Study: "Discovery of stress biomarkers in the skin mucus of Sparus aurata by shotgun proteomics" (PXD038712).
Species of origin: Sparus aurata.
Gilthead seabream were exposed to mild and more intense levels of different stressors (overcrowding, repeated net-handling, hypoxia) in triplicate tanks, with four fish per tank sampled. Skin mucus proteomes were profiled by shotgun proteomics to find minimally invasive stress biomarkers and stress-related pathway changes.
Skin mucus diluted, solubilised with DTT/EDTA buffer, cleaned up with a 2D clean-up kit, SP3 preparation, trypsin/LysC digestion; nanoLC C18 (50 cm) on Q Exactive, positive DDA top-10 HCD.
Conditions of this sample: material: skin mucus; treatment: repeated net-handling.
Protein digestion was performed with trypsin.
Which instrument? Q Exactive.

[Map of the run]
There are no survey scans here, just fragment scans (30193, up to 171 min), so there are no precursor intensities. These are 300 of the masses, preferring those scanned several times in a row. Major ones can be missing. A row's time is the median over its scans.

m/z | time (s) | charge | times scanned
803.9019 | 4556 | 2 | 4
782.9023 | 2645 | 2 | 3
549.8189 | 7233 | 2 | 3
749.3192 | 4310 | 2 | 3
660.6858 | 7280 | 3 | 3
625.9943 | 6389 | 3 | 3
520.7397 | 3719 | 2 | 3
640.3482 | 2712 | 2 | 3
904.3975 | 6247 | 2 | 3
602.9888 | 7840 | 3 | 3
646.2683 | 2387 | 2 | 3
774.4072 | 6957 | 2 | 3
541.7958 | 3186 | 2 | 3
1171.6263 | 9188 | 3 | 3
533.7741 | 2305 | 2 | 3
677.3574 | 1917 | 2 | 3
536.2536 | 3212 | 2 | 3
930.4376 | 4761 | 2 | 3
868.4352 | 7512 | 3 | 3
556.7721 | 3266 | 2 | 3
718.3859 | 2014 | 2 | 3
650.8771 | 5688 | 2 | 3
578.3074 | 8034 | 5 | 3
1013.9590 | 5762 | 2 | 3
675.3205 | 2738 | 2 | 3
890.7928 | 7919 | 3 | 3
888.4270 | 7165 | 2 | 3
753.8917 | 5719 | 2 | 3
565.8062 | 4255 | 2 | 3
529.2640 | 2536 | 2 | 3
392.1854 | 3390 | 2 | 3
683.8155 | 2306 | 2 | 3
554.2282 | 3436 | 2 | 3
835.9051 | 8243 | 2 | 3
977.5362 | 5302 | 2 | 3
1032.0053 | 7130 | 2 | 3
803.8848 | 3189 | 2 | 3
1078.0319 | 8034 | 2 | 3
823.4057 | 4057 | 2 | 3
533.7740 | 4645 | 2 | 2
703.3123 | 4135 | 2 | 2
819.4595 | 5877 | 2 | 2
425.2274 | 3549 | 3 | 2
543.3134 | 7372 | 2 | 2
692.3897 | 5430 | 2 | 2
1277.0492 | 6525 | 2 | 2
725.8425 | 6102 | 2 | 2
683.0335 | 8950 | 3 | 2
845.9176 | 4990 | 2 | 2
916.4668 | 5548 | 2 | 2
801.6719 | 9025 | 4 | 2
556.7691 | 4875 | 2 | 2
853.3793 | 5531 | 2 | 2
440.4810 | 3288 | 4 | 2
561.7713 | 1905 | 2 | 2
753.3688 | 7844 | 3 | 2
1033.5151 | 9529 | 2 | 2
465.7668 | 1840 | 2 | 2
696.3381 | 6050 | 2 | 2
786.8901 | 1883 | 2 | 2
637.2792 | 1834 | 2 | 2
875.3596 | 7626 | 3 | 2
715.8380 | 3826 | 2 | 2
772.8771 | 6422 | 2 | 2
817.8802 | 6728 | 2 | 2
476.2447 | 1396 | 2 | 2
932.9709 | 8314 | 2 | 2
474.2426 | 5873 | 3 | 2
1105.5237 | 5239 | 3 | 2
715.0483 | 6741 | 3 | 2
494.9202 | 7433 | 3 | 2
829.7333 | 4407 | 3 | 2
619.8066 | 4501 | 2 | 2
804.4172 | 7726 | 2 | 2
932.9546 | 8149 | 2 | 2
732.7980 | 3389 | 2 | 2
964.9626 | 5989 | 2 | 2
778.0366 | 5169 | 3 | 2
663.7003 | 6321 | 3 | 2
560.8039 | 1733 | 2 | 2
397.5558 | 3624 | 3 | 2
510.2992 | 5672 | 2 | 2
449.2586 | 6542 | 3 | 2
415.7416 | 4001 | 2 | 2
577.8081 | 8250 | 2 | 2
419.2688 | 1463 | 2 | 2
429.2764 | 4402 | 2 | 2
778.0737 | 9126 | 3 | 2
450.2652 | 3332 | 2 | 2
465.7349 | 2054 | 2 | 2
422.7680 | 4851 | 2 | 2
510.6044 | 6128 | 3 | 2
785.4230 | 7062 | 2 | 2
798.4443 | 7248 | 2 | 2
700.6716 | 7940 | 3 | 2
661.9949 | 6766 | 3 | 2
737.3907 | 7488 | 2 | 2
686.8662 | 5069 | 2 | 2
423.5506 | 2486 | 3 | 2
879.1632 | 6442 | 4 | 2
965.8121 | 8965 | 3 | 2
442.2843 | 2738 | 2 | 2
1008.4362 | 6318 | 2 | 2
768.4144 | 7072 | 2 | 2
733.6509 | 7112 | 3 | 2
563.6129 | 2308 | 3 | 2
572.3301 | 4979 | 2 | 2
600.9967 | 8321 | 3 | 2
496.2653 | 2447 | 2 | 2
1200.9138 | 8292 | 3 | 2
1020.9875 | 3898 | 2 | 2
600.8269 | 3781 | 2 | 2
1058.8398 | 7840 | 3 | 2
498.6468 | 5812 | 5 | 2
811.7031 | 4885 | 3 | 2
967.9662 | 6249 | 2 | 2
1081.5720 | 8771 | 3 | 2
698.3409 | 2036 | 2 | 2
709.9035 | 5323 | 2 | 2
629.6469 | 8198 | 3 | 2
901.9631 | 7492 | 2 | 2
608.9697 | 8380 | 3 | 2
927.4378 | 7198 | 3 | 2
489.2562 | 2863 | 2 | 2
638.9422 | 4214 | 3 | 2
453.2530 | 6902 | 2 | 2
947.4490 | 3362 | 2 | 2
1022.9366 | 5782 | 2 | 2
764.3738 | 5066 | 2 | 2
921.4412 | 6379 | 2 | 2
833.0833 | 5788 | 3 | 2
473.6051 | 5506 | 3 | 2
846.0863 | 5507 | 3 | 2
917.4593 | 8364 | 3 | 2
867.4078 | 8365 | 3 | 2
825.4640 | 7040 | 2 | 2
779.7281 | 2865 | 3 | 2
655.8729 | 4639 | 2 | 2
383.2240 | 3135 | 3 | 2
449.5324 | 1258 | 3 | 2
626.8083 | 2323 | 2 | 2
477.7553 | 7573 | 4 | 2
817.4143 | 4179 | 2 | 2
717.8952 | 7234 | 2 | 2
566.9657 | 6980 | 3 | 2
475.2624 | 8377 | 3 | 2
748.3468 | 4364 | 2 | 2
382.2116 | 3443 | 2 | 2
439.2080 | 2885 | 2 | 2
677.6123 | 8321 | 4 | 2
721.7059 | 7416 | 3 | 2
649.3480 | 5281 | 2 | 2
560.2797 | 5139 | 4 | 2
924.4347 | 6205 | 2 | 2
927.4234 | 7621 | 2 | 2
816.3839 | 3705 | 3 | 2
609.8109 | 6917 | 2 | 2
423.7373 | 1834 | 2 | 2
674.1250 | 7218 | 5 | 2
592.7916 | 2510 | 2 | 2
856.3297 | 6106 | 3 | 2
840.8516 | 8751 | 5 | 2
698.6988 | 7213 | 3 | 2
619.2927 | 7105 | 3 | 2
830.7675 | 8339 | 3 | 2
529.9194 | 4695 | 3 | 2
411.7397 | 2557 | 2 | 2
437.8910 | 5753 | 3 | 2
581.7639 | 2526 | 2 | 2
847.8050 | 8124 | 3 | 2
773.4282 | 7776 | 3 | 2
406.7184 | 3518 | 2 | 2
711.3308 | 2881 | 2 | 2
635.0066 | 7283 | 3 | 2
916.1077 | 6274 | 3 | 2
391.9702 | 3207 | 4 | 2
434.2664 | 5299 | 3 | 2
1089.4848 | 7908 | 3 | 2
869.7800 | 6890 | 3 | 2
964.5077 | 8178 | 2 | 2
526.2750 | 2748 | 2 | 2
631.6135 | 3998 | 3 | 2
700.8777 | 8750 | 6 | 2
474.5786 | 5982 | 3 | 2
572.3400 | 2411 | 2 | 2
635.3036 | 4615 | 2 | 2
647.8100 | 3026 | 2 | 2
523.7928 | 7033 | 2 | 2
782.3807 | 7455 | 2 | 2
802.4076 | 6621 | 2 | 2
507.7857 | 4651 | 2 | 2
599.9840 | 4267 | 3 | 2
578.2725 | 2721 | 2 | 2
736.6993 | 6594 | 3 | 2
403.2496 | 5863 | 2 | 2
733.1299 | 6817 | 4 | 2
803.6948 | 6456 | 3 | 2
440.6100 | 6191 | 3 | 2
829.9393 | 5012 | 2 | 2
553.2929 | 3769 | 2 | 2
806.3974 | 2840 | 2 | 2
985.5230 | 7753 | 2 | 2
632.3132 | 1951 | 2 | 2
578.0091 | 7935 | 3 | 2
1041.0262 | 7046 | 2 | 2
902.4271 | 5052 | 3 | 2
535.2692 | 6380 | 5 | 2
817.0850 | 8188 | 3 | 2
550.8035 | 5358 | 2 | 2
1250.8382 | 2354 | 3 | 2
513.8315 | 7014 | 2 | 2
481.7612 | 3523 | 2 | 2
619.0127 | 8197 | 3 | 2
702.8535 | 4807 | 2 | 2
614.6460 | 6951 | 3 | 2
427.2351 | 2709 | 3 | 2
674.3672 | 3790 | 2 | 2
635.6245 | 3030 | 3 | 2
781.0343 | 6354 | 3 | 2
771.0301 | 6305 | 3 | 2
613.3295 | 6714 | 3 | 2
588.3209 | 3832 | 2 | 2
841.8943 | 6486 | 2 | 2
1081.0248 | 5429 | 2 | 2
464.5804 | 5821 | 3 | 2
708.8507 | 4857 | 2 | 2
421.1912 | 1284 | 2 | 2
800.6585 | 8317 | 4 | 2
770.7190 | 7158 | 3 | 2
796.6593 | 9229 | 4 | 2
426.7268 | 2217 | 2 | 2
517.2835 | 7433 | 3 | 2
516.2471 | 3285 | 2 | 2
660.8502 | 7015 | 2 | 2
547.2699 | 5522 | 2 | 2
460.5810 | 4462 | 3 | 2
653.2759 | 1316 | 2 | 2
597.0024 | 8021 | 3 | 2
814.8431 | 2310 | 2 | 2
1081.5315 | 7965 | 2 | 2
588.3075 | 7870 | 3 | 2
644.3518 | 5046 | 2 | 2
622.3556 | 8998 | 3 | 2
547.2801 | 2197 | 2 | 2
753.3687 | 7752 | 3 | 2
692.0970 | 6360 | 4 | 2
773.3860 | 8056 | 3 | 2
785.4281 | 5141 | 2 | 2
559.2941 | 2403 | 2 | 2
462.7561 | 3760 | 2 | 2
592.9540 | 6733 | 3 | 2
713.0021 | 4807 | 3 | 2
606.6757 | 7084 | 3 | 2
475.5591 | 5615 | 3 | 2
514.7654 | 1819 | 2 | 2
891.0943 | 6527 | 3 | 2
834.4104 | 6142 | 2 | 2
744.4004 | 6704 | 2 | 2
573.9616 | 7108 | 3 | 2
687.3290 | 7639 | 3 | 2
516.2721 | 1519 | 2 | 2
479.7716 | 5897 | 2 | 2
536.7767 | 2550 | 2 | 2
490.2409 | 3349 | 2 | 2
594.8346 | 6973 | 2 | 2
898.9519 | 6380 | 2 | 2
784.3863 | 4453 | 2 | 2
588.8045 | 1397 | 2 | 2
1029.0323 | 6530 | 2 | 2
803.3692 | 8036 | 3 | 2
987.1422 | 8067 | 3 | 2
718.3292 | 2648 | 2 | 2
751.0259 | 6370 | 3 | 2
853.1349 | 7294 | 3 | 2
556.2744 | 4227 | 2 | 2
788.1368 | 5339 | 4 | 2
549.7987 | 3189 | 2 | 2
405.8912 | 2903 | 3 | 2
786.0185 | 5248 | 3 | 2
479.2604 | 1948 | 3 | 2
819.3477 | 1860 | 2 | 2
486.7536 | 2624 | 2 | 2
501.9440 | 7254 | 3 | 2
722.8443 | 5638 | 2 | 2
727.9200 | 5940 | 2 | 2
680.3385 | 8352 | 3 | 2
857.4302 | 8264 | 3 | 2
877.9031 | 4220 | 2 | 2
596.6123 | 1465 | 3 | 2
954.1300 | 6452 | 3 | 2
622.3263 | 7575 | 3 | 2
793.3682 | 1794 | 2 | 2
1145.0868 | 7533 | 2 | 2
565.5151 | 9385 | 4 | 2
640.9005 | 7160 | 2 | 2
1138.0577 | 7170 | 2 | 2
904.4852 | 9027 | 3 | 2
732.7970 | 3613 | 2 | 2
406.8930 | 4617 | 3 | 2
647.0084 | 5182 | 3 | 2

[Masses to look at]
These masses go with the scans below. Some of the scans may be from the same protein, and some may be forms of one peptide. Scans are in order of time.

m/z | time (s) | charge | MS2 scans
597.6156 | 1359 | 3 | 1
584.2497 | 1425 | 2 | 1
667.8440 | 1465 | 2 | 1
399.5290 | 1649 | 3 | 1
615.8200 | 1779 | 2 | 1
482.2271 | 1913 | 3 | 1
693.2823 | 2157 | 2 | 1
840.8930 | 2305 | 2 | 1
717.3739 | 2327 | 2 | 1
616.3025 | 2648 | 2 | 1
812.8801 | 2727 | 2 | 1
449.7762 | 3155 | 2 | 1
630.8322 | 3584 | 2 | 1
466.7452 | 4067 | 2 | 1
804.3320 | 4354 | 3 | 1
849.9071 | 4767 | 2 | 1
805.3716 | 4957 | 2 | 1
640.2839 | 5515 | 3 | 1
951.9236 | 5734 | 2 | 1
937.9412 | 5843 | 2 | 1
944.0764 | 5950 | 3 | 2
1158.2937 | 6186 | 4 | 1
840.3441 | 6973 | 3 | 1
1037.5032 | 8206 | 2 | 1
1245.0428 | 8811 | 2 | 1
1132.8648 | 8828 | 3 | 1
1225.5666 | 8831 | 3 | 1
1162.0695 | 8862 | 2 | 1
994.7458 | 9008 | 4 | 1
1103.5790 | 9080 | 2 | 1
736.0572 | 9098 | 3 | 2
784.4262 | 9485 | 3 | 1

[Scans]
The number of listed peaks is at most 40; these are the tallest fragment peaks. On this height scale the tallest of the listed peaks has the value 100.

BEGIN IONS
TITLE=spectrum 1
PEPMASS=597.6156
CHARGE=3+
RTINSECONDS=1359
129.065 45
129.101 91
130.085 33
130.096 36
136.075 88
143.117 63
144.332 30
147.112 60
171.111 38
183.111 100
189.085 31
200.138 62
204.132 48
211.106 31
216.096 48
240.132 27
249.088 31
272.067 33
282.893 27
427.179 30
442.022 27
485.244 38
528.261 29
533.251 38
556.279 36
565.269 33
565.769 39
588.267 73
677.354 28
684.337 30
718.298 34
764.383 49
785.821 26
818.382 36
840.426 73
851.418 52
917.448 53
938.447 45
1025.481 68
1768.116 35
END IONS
Fragment ions:
147.112: y1
485.244: y4
556.279: y5
684.337: y6
840.426: y8
528.261: y10^2
129.101: y1-H2O
130.085: y1-NH3
211.106: b2-NH3
427.179: b4-NH3
718.298: b6-H2O
200.138: a2
136.075: imm(Y)
Sequence: QVDTYESQGVQAHSNK (0.90)
Source protein: Dystonin (DST, A0A671WQE1)
Probably co-isolated: GLSSSSSQSSLR [z=2] - b2 171.111, y6 677.354, y7 764.383, y8 851.418, y9 938.447, y10 1025.481

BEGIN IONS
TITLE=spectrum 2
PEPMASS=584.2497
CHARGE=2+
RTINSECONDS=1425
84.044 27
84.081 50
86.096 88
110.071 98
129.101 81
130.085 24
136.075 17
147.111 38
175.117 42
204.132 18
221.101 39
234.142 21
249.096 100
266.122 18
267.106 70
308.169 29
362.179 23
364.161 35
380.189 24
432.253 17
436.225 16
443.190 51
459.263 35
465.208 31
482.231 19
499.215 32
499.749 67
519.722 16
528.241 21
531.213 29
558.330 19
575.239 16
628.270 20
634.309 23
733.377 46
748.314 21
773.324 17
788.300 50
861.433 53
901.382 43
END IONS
Fragment ions:
147.111: y1
204.132: y2
364.161: y3
465.208: y4
628.270: y5
788.300: y6
901.382: y7
519.722: y8^2
267.106: b2
380.189: b3
129.101: y1-H2O
130.085: y1-NH3
249.096: b2-H2O
362.179: b3-H2O
575.239: precursor-H2O^2
84.044: imm(E-H2O)
84.081: imm(K-NH3)
86.096: imm(L/I)
110.071: imm(H)
136.075: imm(Y)
Sequence: EHLC[Carbamidomethyl]YTC[Carbamidomethyl]GK (0.99)
Source protein: CCHC-type zinc finger, nucleic acid binding protein a (ZCCHC13, A0A671VZK3)

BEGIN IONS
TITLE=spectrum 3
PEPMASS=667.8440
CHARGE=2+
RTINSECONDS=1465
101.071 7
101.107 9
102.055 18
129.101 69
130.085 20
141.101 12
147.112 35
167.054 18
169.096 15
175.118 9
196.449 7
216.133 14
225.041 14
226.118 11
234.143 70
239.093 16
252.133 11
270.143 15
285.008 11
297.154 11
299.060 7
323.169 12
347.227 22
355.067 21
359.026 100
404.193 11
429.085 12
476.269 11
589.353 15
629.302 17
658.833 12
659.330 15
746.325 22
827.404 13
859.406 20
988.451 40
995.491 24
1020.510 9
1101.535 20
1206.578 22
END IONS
Fragment ions:
147.112: y1
234.143: y2
347.227: y3
476.269: y4
589.353: y5
1020.510: y9
1206.578: y11
746.325: b7
859.406: b8
988.451: b9
1101.535: b10
129.101: y1-H2O
130.085: y1-NH3
216.133: y2-H2O
169.096: b2-NH3
297.154: b3-H2O
101.107: a1
658.833: precursor-H2O^2
659.330: precursor-NH3^2
101.071: imm(Q)
102.055: imm(E)
Sequence: KGESQTDIEISK (0.99)
Source protein: T-complex protein 1 subunit gamma (CCT3, A0A671URF2)

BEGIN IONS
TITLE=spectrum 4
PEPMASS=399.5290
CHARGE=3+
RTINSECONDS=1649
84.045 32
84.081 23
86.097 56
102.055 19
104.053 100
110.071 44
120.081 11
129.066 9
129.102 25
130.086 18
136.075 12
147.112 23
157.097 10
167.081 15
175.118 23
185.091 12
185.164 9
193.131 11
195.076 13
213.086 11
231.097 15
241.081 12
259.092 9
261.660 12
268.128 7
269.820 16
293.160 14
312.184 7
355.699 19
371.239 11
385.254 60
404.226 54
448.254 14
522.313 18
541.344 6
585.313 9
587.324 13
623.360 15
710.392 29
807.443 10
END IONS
Fragment ions:
175.118: y1
385.254: y3
193.131: y3^2
522.313: y4
261.660: y4^2
623.360: y5
312.184: y5^2
710.392: y6
355.699: y6^2
807.443: y7
404.226: y7^2
269.820: y7^3
259.092: b2
241.081: b2-H2O
102.055: a1
231.097: a2
157.097: int. PS-CO
167.081: int. PS-H2O
185.091: int. PS
84.045: imm(E-H2O)
86.097: imm(L/I)
104.053: imm(M)
110.071: imm(H)
Sequence: EEMPSTHPIR (0.99)
Source protein: 14-3-3 domain-containing protein (ywhaz, A0A671TNW1)

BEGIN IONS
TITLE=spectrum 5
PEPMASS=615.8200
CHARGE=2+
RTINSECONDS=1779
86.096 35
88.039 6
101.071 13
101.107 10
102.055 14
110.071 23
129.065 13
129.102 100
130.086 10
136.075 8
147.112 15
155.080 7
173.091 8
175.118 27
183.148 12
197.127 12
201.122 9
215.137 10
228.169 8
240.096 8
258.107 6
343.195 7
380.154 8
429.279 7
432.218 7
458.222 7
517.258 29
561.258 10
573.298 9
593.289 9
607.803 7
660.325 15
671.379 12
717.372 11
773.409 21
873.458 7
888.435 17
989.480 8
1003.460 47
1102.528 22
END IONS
Fragment ions:
175.118: y1
432.218: y3
561.258: y4
660.325: y5
773.409: y6
888.435: y7
1003.460: y8
1102.528: y9
228.169: b2
343.195: b3
458.222: b4
101.107: a1
86.096: imm(L/I)
88.039: imm(D)
101.071: imm(Q)
102.055: imm(E)
Sequence: KVDDIVEQER (0.99)
Source protein: Nuclear pore complex protein Nup133 (NUP133, A0A671TRN4)

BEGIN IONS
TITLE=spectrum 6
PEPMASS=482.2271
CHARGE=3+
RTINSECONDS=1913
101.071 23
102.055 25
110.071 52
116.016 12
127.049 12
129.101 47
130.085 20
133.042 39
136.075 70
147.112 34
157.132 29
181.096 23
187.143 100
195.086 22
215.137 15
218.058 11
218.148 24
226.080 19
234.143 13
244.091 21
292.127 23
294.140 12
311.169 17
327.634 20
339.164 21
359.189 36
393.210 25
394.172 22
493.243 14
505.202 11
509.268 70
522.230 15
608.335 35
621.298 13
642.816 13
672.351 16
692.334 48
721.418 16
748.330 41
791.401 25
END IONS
Fragment ions:
147.112: y1
234.143: y2
394.172: y3
522.230: y4
621.298: y5
692.334: y6
791.401: y7
493.243: y9^2
642.816: y12^2
218.058: b2
327.634: b6^2
129.101: y1-H2O
130.085: y1-NH3
505.202: y4-NH3
133.042: a1
101.071: imm(Q)
102.055: imm(E)
110.071: imm(H)
Sequence: C[Carbamidomethyl]GEIGHVAVQC[Carbamidomethyl]SK (0.99)
Source protein: CCHC-type zinc finger, nucleic acid binding protein a (ZCCHC13, A0A671VZK3)

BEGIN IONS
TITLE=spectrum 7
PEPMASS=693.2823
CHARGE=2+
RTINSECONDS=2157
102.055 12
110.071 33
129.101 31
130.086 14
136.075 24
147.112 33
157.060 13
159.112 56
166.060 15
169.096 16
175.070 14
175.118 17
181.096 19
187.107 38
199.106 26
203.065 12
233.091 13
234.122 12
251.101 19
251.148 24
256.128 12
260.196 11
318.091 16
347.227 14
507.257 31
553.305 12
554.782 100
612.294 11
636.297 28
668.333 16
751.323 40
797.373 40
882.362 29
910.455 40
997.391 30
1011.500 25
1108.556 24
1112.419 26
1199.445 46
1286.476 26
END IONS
Fragment ions:
147.112: y1
260.196: y2
347.227: y3
507.257: y4
636.297: y5
751.323: y6
882.362: y7
997.391: y8
1112.419: y9
1199.445: y10
1286.476: y11
187.107: b2
129.101: y1-H2O
130.086: y1-NH3
169.096: b2-H2O
256.128: b3-H2O
159.112: a2
157.060: int. SS-H2O
175.070: int. SS
203.065: int. SD
318.091: int. SDD
102.055: imm(E)
Sequence: VSSDDMDEC[Carbamidomethyl]SLK (0.99)
Source protein: MALT paracaspase 1 (malt1, A0A671UHD1)
Probably co-isolated: YDPTIEDSYRK [z=2] - y4 553.305, y5 668.333, y6 797.373, y7 910.455, y8 1011.500, y9 1108.556

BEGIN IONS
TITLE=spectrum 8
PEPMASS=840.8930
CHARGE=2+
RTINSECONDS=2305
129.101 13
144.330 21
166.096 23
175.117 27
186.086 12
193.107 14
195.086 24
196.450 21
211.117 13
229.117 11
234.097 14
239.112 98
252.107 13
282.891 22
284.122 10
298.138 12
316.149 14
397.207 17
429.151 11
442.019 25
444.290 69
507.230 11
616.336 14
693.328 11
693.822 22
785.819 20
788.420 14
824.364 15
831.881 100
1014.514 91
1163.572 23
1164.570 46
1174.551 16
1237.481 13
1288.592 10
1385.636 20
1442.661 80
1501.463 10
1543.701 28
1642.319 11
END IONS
Fragment ions:
175.117: y1
444.290: y4
616.336: y6
788.420: y8
1014.514: y10
1174.551: y11
1288.592: y12
1385.636: y13
693.328: y13^2
1442.661: y14
1543.701: y15
239.112: b2
507.230: b5
1237.481: b12
211.117: a2
831.881: precursor-H2O^2
429.151: int. GPNC[Carbamidomethyl]
Sequence: HTGPNC[Carbamidomethyl]PETAGDGLVR (0.99)
Source protein: Heterogeneous nuclear ribonucleoprotein H1 (hnrnph1, A0A671U8X9)

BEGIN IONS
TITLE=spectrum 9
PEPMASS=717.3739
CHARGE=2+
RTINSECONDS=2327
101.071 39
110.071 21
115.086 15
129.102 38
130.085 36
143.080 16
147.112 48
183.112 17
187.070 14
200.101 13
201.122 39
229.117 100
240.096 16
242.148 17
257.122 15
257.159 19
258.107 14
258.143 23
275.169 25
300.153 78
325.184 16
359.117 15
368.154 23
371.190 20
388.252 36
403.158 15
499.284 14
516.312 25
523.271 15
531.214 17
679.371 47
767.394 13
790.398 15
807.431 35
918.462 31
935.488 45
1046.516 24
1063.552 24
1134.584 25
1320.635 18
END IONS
Fragment ions:
147.112: y1
275.169: y2
388.252: y3
516.312: y4
679.371: y5
807.431: y6
935.488: y7
1063.552: y8
1134.584: y9
1320.635: y11
229.117: b2
300.153: b3
371.190: b4
129.102: y1-H2O
130.085: y1-NH3
257.159: y2-H2O
258.143: y2-NH3
499.284: y4-NH3
790.398: y6-NH3
918.462: y7-NH3
1046.516: y8-NH3
201.122: a2
115.086: int. AA-CO
143.080: int. AA
187.070: int. DA
200.101: int. AQ
242.148: int. QL
257.122: int. QQ
258.107: int. DAA
101.071: imm(Q)
Sequence: IDAAQQQYQLQK (0.99)
Source protein: ADP-ribosylation factor interacting protein 2b (ARFIP2, A0A671WJQ3)

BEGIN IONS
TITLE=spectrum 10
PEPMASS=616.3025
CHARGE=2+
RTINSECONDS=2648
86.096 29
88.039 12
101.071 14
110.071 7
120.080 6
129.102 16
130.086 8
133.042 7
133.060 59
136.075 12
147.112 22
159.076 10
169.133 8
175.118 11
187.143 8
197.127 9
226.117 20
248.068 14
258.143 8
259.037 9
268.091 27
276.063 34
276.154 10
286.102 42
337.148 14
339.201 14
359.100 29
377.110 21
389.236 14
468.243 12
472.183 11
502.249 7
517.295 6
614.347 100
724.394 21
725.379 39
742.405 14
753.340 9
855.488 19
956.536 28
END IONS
Fragment ions:
147.112: y1
276.154: y2
389.236: y3
517.295: y4
614.347: y5
742.405: y6
855.488: y7
956.536: y8
276.063: b2
377.110: b3
129.102: y1-H2O
130.086: y1-NH3
258.143: y2-H2O
724.394: y6-H2O
725.379: y6-NH3
359.100: b3-H2O
472.183: b4-H2O
88.039: a1
248.068: a2
226.117: int. QP
339.201: int. IQP
468.243: int. PQLE
86.096: imm(L/I)
101.071: imm(Q)
133.042: imm(C(cam))
Sequence: DC[Carbamidomethyl]TIQPQLEK (0.99)
Source protein: Si:ch211-153b23.5 (si:ch211-153b23.5, A0A671W9C1)

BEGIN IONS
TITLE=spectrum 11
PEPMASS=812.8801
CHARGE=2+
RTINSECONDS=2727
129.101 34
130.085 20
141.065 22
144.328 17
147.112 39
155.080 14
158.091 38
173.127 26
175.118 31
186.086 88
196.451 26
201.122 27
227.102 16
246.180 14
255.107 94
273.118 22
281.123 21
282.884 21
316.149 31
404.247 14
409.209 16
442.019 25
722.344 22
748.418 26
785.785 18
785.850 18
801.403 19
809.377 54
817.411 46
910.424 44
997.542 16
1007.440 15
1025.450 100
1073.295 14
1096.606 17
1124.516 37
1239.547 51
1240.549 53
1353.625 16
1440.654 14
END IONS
Fragment ions:
147.112: y1
246.180: y2
404.247: y4
722.344: y7
809.377: y8
910.424: y9
1025.450: y10
1124.516: y11
1239.547: y12
186.086: b2
273.118: b3
129.101: y1-H2O
130.085: y1-NH3
1007.440: y10-H2O
255.107: b3-H2O
158.091: a2
173.127: int. SL-CO
201.122: int. SL
316.149: int. SLD
1240.549: y12 iso1
Sequence: NASLDVDTSGTC[Carbamidomethyl]SAVK (0.99)
Source protein: Dystonin (DST, A0A671WQE1)

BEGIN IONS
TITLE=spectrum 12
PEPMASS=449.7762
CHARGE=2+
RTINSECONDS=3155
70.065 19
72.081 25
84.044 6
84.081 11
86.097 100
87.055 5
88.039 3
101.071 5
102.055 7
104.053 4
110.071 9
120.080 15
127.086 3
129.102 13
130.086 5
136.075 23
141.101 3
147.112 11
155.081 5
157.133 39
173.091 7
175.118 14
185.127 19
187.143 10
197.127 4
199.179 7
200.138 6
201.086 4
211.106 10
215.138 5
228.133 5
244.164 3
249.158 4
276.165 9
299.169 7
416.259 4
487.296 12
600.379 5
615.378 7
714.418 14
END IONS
Fragment ions:
175.118: y1
416.259: y3
487.296: y4
600.379: y5
714.418: y6
185.127: b2
299.169: b3
157.133: a2
200.138: int. IN-CO
228.133: int. IN
84.044: imm(Q-NH3)
86.097: imm(L/I)
87.055: imm(N)
101.071: imm(Q)
Sequence: AINIALQR (0.99)
Source protein: Nuclear pore complex protein Nup133 (NUP133, A0A671TRN4)

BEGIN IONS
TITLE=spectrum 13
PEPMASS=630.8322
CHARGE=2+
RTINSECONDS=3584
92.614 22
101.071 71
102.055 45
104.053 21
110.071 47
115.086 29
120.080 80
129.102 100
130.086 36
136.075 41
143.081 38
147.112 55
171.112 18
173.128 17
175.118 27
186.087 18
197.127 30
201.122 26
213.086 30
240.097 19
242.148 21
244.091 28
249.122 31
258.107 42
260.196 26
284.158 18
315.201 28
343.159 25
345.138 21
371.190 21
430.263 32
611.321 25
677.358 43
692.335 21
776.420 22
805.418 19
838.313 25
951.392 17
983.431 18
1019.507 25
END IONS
Fragment ions:
147.112: y1
315.201: y3
677.358: y6
776.420: y7
1019.507: y9
143.081: b2
242.148: b3
129.102: y1-H2O
130.086: y1-NH3
201.122: y2-NH3
115.086: a2
343.159: int. VDQ
101.071: imm(Q)
120.080: imm(F)
Sequence: AAVDQVFTNPAK (0.99)
Source protein: Phosphatase, orphan 2 (PHOSPHO2, A0A671TI33)

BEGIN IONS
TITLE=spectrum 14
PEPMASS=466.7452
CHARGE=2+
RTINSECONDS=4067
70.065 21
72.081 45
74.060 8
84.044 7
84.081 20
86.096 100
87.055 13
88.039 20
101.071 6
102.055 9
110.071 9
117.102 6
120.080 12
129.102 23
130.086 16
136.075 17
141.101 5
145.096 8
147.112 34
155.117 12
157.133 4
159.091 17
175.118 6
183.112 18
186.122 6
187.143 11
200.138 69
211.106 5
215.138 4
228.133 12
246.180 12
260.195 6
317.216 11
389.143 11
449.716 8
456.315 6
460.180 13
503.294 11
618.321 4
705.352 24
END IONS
Fragment ions:
147.112: y1
246.180: y2
317.216: y3
503.294: y4
618.321: y5
705.352: y6
228.133: b2
129.102: y1-H2O
130.086: y1-NH3
211.106: b2-NH3
87.055: a1
200.138: a2
389.143: int. SDW
460.180: int. SDWA
72.081: imm(V)
84.081: imm(K-NH3)
86.096: imm(L/I)
88.039: imm(D)
159.091: imm(W)
Sequence: NLSDWAVK (0.99)
Source protein: Si:ch211-153b23.5 (si:ch211-153b23.5, A0A671W9C1)

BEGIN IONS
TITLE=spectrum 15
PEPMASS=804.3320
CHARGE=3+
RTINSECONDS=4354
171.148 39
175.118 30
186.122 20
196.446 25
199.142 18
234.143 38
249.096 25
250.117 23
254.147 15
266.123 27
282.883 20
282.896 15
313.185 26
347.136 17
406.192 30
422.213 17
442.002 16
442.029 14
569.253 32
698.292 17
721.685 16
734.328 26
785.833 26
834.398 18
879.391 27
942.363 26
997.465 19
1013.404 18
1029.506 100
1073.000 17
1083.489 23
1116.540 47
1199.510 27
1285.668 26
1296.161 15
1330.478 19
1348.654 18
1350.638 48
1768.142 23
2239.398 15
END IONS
Fragment ions:
234.143: y2
406.192: y4
569.253: y5
698.292: y6
942.363: y8
1013.404: y9
1330.478: y12
199.142: b2
313.185: b3
171.148: a2
Sequence: VVNYSQFNESDDADEEYGDSK (0.90)
Source protein: Nuclear casein kinase and cyclin-dependent kinase substrate 1a (NUCKS1, A0A671VQ58)

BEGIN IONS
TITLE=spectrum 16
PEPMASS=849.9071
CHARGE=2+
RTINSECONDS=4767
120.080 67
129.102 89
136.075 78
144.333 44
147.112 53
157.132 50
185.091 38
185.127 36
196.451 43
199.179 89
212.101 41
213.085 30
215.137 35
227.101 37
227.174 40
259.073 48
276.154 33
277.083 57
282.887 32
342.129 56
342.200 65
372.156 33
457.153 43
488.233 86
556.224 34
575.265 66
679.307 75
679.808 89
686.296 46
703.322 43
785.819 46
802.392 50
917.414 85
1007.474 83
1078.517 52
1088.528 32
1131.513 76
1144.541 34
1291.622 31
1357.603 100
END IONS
Fragment ions:
147.112: y1
276.154: y2
488.233: y4
575.265: y5
703.322: y6
802.392: y7
917.414: y8
1131.513: y10
1357.603: y12
679.307: y12^2
227.174: b2
342.200: b3
129.102: y1-H2O
686.296: y6-NH3
199.179: a2
185.091: int. SP
213.085: int. DP
227.101: int. PE
342.129: int. DPE
457.153: int. DPED
556.224: int. PEDVD
679.808: y12^2 iso1
Sequence: LLDPEDVDVQSPDEK (0.99)
Source protein: Dystonin (DST, A0A671WQE1)

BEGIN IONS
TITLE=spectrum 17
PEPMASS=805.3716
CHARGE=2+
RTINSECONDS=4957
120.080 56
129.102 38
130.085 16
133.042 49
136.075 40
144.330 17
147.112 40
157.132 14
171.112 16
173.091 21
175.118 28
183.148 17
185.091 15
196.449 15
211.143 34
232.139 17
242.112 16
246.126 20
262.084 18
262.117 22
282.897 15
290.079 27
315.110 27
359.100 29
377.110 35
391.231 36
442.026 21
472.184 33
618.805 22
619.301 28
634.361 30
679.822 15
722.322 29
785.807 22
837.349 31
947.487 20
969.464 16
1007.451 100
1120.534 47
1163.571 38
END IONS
Fragment ions:
175.118: y1
722.322: y6
837.349: y7
1007.451: y9
1120.534: y10
290.079: b2
377.110: b3
359.100: b3-H2O
472.184: b4-H2O
133.042: a1
262.084: a2
Sequence: C[Carbamidomethyl]ESLLGLDQATC[Carbamidomethyl]SR (0.99)
Source protein: Family with sequence similarity 91 member A1 (FAM91A1, A0A671V057)

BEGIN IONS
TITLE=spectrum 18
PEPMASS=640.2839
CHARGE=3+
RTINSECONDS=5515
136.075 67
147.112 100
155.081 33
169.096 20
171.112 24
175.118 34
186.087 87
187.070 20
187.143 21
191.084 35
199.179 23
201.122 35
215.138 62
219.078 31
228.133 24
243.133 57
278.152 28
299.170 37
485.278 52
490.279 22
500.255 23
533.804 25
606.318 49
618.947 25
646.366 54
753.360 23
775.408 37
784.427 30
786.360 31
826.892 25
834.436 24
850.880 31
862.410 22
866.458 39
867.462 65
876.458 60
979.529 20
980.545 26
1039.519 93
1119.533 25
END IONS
Fragment ions:
147.112: y1
278.152: y2
786.360: y13^2
850.880: y14^2
219.078: b2
155.081: b2-CH4SO
191.084: a2
618.947: precursor-CH4SO^3
136.075: imm(Y)
Sequence: M[Oxidation]AEQAERYEDMASLMK (0.90)
Source protein: 14-3-3 domain-containing protein (ywhaz, A0A671TNW1)

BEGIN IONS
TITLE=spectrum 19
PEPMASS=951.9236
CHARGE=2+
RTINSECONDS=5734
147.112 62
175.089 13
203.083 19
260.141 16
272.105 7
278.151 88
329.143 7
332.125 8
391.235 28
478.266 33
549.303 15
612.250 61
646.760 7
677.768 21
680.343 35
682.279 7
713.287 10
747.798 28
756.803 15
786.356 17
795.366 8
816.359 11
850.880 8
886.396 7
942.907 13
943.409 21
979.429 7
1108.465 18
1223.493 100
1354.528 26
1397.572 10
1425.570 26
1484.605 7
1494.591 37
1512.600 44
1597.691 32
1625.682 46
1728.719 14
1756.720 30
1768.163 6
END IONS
Relative to scan 18, this peptide measures about 16.00 Da lighter. The peaks in common include that scan's y1, y2, y13^2 and y14^2. Moved by the same mass: scan 18's b2 to 203.083.
Fragment ions:
147.112: y1
278.151: y2
391.235: y3
478.266: y4
549.303: y5
680.343: y6
795.366: y7
786.356: y13^2
850.880: y14^2
886.396: y15^2
203.083: b2
332.125: b3
816.359: b7
979.429: b8
1108.465: b9
1223.493: b10
612.250: b10^2
1354.528: b11
677.768: b11^2
1425.570: b12
713.287: b12^2
1512.600: b13
756.803: b13^2
1625.682: b14
1756.720: b15
260.141: y2-H2O
1494.591: b13-H2O
747.798: b13-H2O^2
175.089: a2
1397.572: a12
1484.605: a13
1597.691: a14
1728.719: a15
942.907: precursor-H2O^2
943.409: precursor-NH3^2
329.143: int. AEQ
Sequence: MAEQAERYEDMASLMK (0.99)
Source protein: 14-3-3 domain-containing protein (ywhaz, A0A671TNW1)

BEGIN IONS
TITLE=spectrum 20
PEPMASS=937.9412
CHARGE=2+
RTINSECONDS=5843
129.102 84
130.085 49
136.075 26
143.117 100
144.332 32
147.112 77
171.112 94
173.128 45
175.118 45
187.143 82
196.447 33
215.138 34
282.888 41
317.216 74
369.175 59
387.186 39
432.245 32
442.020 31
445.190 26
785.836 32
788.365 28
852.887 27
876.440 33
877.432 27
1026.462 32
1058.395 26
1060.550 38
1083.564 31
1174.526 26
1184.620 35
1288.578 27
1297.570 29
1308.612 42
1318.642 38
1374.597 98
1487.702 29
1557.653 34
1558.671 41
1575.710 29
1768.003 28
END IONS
Fragment ions: nothing assigned
Sequence: no reliable match

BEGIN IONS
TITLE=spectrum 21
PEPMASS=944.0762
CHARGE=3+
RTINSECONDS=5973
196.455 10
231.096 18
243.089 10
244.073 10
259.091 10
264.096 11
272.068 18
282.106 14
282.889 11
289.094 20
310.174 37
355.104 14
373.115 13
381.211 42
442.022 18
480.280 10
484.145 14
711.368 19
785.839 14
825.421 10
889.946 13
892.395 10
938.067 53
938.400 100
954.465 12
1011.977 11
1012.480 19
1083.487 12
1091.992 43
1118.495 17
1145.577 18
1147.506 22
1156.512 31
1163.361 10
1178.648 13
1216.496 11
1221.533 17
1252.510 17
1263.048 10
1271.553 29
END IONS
Fragment ions:
310.174: y2
381.211: y3
480.280: y4
1178.648: y10
711.368: y12^2
825.421: y14^2
889.946: y15^2
954.465: y16^2
1011.977: y17^2
1091.992: y18^2
1156.512: y19^2
1271.553: y21^2
289.094: b2
1083.487: y18-NH3^2
1147.506: y19-H2O^2
1263.048: y21-NH3^2
272.068: b2-NH3
373.115: b3-NH3
1163.361: b9-H2O
1216.496: b20-H2O^2
1252.510: b21-NH3^2
938.067: precursor-H2O^3
938.400: precursor-NH3^3
231.096: int. TE
259.091: int. EE
1012.480: y17^2 iso1
Sequence: QC[Carbamidomethyl]TEEC[Carbamidomethyl]DEELDNEDRNLLSVAYK (0.99)
Source protein: 14-3-3 domain-containing protein (ywhaz, A0A671TNW1)

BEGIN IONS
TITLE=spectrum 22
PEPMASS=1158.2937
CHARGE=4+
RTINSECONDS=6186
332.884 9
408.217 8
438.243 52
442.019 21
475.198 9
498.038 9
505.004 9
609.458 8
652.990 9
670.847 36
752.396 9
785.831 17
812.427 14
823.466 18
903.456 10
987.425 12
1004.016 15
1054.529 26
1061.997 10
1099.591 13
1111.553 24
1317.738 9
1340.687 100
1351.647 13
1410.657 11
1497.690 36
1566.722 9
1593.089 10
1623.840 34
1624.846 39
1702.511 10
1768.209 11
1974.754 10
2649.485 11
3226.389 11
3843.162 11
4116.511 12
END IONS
Fragment ions: nothing assigned
Sequence: not identified

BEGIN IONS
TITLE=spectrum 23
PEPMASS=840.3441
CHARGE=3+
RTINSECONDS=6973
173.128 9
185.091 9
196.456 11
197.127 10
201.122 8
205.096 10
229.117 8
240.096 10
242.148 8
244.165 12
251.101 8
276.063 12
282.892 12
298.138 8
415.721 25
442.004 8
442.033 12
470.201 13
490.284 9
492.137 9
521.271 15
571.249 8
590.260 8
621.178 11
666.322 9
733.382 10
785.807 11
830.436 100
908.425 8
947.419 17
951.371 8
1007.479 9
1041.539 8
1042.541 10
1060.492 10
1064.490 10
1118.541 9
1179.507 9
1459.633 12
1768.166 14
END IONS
Fragment ions:
490.284: y4
733.382: y6
830.436: y7
415.721: y7^2
276.063: b2
492.137: b4
621.178: b5
470.201: int. PGWE
571.249: int. PGWET
Sequence: C[Carbamidomethyl]DSEEQEDGGGC[Carbamidomethyl]YSIPGWETLK isolated at M+2 (0.85)
Source protein: Glycogen debranching enzyme (AGL, A0A671UFB2)

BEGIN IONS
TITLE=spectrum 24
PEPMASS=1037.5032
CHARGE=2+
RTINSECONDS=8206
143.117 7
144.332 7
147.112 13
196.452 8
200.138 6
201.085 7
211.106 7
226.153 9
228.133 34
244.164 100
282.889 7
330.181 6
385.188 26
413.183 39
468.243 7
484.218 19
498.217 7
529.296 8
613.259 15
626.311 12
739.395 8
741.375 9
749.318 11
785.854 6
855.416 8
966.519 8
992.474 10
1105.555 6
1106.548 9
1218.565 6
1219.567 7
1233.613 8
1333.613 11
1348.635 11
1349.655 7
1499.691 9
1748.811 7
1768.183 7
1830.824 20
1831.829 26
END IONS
Fragment ions:
147.112: y1
244.164: y2
529.296: y5
741.375: y7
855.416: y8
992.474: y9
1105.555: y10
1233.613: y12
1348.635: y13
413.183: b4
484.218: b5
613.259: b6
1219.567: b12
1333.613: b13
1830.824: b18
226.153: y2-H2O
626.311: y6-H2O
385.188: a4
201.085: int. AE
498.217: int. PDGID
1831.829: b18 iso1
Sequence: C[Pyro-carbamidomethyl]VGIAEIDGAIHNPDGIDPK (0.70)
Source protein: glutamate dehydrogenase [NAD(P)(+)] (GLUD2, A0A671YX47), if the peptide is right

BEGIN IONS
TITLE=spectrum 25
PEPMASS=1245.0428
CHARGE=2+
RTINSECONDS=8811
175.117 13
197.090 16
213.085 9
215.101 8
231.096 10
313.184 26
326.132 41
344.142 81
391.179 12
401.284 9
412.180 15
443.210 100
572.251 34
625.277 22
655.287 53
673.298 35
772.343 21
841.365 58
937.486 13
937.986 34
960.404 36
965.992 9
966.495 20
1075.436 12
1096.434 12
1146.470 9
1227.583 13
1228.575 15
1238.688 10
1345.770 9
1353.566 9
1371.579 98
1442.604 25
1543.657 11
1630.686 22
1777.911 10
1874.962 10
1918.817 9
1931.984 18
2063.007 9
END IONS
Fragment ions:
391.179: y3
625.277: y5
772.343: y6
960.404: y8
1075.436: y9
1146.470: y10
1371.579: y12
1442.604: y13
1543.657: y14
1630.686: y15
215.101: b2
344.142: b3
443.210: b4
572.251: b5
673.298: b6
1353.566: y12-H2O
197.090: b2-H2O
326.132: b3-H2O
655.287: b6-H2O
841.365: b7-H2O
213.085: int. TE-H2O
231.096: int. TE
412.180: int. PQAD
Sequence: [Acetyl]-ATEVETWSTAPQADGMFSFDEK (0.99)
Source protein: Programmed cell death protein 4 (pdcd4a, A0A671X7B3)

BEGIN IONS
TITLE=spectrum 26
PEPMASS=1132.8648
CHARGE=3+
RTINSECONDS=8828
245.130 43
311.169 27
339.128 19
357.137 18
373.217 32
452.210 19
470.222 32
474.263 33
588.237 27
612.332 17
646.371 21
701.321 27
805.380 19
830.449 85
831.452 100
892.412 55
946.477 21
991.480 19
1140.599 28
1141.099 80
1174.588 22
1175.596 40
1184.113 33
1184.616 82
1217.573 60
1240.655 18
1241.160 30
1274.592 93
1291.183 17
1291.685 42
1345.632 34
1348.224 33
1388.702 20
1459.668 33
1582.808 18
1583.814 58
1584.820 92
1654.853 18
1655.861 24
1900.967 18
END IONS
Fragment ions:
373.217: y3
474.263: y4
805.380: y7
892.412: y8
991.480: y9
1217.573: y11
1274.592: y12
1345.632: y13
1459.668: y14
357.137: b4-H2O
470.222: b5-H2O
Sequence: ESASILPETMEDSLFSSLNAGPEVSAMETPTR (0.90)
Source protein: Nuclear pore complex protein Nup133 (NUP133, A0A671TRN4)

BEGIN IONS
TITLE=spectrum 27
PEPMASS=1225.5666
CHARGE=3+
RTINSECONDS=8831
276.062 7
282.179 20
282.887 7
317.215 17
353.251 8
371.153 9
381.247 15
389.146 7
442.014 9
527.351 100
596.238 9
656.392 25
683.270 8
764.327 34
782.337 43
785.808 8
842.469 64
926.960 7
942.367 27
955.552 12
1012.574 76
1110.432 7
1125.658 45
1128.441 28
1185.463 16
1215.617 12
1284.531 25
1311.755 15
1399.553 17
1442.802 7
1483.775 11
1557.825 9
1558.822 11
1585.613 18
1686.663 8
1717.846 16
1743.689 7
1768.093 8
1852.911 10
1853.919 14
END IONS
Fragment ions:
317.215: y3
527.351: y5
656.392: y6
842.469: y7
955.552: y8
1012.574: y9
1125.658: y10
1311.755: y12
1442.802: y13
1557.825: y14
1717.846: y15
596.238: b5
683.270: b6
782.337: b7
942.367: b8
1128.441: b9
1185.463: b10
1284.531: b11
1399.553: b12
1585.613: b14
1686.663: b15
1743.689: b16
764.327: b7-H2O
1110.432: b9-H2O
276.062: int. C[Carbamidomethyl]D
282.179: int. PLA
381.247: int. PLAV
389.146: int. LC[Carbamidomethyl]D
1558.822: y14 iso1
Sequence: HTQDNSVC[Carbamidomethyl]WGVDGETGTLC[Carbamidomethyl]DMSVLGIWEPLAVK (0.99)
Source protein: T-complex protein 1 subunit gamma (CCT3, A0A671URF2)

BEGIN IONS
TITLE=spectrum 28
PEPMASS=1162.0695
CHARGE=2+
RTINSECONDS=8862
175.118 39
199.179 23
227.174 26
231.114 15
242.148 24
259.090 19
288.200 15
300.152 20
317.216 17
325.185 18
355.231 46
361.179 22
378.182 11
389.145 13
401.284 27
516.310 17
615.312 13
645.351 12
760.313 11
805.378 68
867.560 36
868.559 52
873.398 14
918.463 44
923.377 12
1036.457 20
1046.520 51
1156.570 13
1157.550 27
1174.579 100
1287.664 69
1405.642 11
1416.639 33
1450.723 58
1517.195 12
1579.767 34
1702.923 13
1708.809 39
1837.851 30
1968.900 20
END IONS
Fragment ions:
175.118: y1
288.200: y2
401.284: y3
516.310: y4
645.351: y5
805.378: y6
918.463: y7
1046.520: y8
1174.579: y9
1287.664: y10
1450.723: y11
1579.767: y12
1708.809: y13
1837.851: y14
1968.900: y15
227.174: b2
355.231: b3
615.312: b5
873.398: b7
1036.457: b8
1156.570: y9-H2O
1157.550: y9-NH3
199.179: a2
242.148: int. LQ
259.090: int. EE
389.145: int. QME
Sequence: ILQMEEEYIQQIC[Carbamidomethyl]EDIIR (0.99)
Source protein: T-complex protein 1 subunit gamma (CCT3, A0A671URF2)

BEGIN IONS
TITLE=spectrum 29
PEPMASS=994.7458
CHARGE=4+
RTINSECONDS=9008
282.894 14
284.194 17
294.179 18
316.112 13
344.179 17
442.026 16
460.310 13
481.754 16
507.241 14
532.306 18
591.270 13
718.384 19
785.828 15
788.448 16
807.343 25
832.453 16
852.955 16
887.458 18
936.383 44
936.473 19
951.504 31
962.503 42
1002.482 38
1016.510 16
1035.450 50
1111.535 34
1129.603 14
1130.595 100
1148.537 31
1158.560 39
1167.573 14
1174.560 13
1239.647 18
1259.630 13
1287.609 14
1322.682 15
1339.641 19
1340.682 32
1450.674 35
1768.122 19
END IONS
Fragment ions:
460.310: y4
788.448: y7
951.504: y8
1111.535: y9
1339.641: y11
Sequence: VYTELPEINLDVPHAHSIMETFVDLC[Carbamidomethyl]YQEAVITK isolated at M+1 (0.55)
Source protein: Programmed cell death protein 4 (pdcd4a, A0A671X7B3), if the peptide is right

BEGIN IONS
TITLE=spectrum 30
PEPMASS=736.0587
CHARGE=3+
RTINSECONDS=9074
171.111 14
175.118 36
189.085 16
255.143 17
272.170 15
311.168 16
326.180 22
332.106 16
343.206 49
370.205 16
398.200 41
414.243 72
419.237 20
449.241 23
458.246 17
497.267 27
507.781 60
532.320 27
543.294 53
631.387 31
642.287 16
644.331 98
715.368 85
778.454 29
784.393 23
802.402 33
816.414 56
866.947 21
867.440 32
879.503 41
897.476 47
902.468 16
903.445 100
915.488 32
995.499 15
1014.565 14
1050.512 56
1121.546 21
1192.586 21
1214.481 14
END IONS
Fragment ions:
175.118: y1
343.206: y3
414.243: y4
816.414: y8
903.445: y9
1050.512: y10
1121.546: y11
1192.586: y12
398.200: b4
497.267: b5
644.331: b6
715.368: b7
802.402: b8
915.488: b9
326.180: y3-NH3
784.393: b8-H2O
897.476: b9-H2O
370.205: a4
171.111: int. VA
189.085: int. ST
311.168: int. PNV
Sequence: SPNVVFASIVAAFSTATEAPAR (0.90)
Source protein: Adenylate kinase 2, mitochondrial (AK2, A0A671XBJ9)

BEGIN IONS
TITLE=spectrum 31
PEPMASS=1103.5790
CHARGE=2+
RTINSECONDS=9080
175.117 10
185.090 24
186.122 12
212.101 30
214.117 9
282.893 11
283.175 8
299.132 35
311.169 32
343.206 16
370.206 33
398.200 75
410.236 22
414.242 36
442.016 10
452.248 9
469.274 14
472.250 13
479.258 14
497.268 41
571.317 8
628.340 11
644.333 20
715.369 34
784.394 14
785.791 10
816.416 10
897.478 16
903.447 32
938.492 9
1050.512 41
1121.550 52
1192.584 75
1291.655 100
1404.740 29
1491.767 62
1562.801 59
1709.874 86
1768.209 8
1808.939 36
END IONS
The same neutral mass as scan 30, at another charge and at about the same time. Recurring here: scan 30's y1, y3, y4, y8, y9, y10, y11 and y12.
Fragment ions:
175.117: y1
343.206: y3
414.242: y4
816.416: y8
903.447: y9
1050.512: y10
1121.550: y11
1192.584: y12
1291.655: y13
1404.740: y14
1709.874: y17
1808.939: y18
185.090: b2
299.132: b3
398.200: b4
497.268: b5
644.333: b6
715.369: b7
1491.767: b15
1562.801: b16
479.258: b5-H2O
784.394: b8-H2O
897.478: b9-H2O
370.206: a4
469.274: a5
186.122: int. NV-CO
212.101: int. PN
214.117: int. NV
311.169: int. PNV
410.236: int. PNVV
628.340: int. PNVVFA
Sequence: SPNVVFASIVAAFSTATEAPAR (0.99)
Source protein: Adenylate kinase 2, mitochondrial (AK2, A0A671XBJ9)

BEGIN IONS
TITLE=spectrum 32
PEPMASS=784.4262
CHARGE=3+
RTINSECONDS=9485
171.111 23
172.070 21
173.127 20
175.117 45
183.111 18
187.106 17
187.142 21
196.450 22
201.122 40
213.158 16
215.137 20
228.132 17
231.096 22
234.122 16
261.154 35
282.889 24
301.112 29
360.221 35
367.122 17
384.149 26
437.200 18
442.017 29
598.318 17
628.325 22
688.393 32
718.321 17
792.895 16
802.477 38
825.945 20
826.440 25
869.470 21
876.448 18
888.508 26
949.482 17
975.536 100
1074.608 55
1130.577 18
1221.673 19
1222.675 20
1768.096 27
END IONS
Fragment ions:
261.154: y2
360.221: y3
688.393: y6
888.508: y8
975.536: y9
1074.608: y10
1221.673: y11
172.070: b2
301.112: b3
628.325: b6
869.470: b9
1130.577: b11
384.149: b4-H2O
171.111: int. LG
173.127: int. SI-CO
183.111: int. SI-H2O
187.106: int. VS
187.142: int. TL-CO
201.122: int. SI
213.158: int. LV
215.137: int. TL
228.132: int. IN
231.096: int. ET
1222.675: y11 iso1
Sequence: NGETLLGAINFFVSSINTLVNK (0.99)
Source protein: ADP-ribosylation factor interacting protein 2b (ARFIP2, A0A671WJQ3)

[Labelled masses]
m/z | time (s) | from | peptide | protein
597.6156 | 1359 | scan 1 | QVDTYESQGVQAHSNK | DST
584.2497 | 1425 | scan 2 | EHLC[Carbamidomethyl]YTC[Carbamidomethyl]GK | ZCCHC13
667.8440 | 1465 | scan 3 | KGESQTDIEISK | CCT3
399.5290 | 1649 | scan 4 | EEMPSTHPIR | ywhaz
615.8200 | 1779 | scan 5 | KVDDIVEQER | NUP133
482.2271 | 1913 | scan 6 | C[Carbamidomethyl]GEIGHVAVQC[Carbamidomethyl]SK | ZCCHC13
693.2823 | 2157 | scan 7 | VSSDDMDEC[Carbamidomethyl]SLK | malt1
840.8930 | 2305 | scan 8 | HTGPNC[Carbamidomethyl]PETAGDGLVR | hnrnph1
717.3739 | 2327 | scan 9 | IDAAQQQYQLQK | ARFIP2
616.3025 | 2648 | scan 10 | DC[Carbamidomethyl]TIQPQLEK | si:ch211-153b23.5
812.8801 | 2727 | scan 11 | NASLDVDTSGTC[Carbamidomethyl]SAVK | DST
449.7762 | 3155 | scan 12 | AINIALQR | NUP133
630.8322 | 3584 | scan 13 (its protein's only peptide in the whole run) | AAVDQVFTNPAK | PHOSPHO2 (rests on one peptide)
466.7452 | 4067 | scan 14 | NLSDWAVK | si:ch211-153b23.5
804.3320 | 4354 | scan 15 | VVNYSQFNESDDADEEYGDSK | NUCKS1
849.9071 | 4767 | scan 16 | LLDPEDVDVQSPDEK | DST
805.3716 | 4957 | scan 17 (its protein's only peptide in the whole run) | C[Carbamidomethyl]ESLLGLDQATC[Carbamidomethyl]SR | FAM91A1 (rests on one peptide)
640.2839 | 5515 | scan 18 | M[Oxidation]AEQAERYEDMASLMK | ywhaz
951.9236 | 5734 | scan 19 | MAEQAERYEDMASLMK | ywhaz
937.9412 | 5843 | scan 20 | unknown | -
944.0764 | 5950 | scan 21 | QC[Carbamidomethyl]TEEC[Carbamidomethyl]DEELDNEDRNLLSVAYK | ywhaz
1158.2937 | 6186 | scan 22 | unknown | -
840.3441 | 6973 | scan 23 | C[Carbamidomethyl]DSEEQEDGGGC[Carbamidomethyl]YSIPGWETLK isolated at M+2 | AGL
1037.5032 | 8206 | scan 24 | C[Pyro-carbamidomethyl]VGIAEIDGAIHNPDGIDPK (uncertain) | GLUD2, if the peptide is right
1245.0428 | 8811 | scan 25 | [Acetyl]-ATEVETWSTAPQADGMFSFDEK | pdcd4a
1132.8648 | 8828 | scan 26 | ESASILPETMEDSLFSSLNAGPEVSAMETPTR | NUP133
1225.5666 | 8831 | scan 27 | HTQDNSVC[Carbamidomethyl]WGVDGETGTLC[Carbamidomethyl]DMSVLGIWEPLAVK | CCT3
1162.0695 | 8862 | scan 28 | ILQMEEEYIQQIC[Carbamidomethyl]EDIIR | CCT3
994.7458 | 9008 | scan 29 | VYTELPEINLDVPHAHSIMETFVDLC[Carbamidomethyl]YQEAVITK isolated at M+1 (uncertain) | pdcd4a, if the peptide is right
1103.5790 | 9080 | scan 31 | SPNVVFASIVAAFSTATEAPAR | AK2
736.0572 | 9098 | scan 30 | SPNVVFASIVAAFSTATEAPAR | AK2
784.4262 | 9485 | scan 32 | NGETLLGAINFFVSSINTLVNK | ARFIP2

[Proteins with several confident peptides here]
- Scans 1, 11 and 16: 3 peptides of Dystonin (DST, A0A671WQE1). These scans cover residues 402-416, 2754-2769 and 3771-3786 of its 6286 residues.
- Scans 2 and 6: 2 peptides of CCHC-type zinc finger, nucleic acid binding protein a (ZCCHC13, A0A671VZK3). These scans cover residues 88-96 and 133-145 of its 170 residues.
- Scans 3, 27 and 28: 3 peptides of T-complex protein 1 subunit gamma (CCT3, A0A671URF2). These scans cover residues 248-259, 266-283 and 469-501 of its 540 residues.
- Scans 4, 18, 19 and 21: 3 peptides of 14-3-3 domain-containing protein (ywhaz, A0A671TNW1). These scans cover residues 13-51 and 159-168 of its 247 residues.
- Scans 5, 12 and 26: 3 peptides of Nuclear pore complex protein Nup133 (NUP133, A0A671TRN4). These scans cover residues 456-487, 645-652 and 973-982 of its 1138 residues.
- Scans 9 and 32: 2 peptides of ADP-ribosylation factor interacting protein 2b (ARFIP2, A0A671WJQ3). These scans cover residues 236-257 and 299-310 of its 382 residues.
- Scans 10 and 14: 2 peptides of Si:ch211-153b23.5 (si:ch211-153b23.5, A0A671W9C1). These scans cover residues 101-108 and 111-120 of its 224 residues.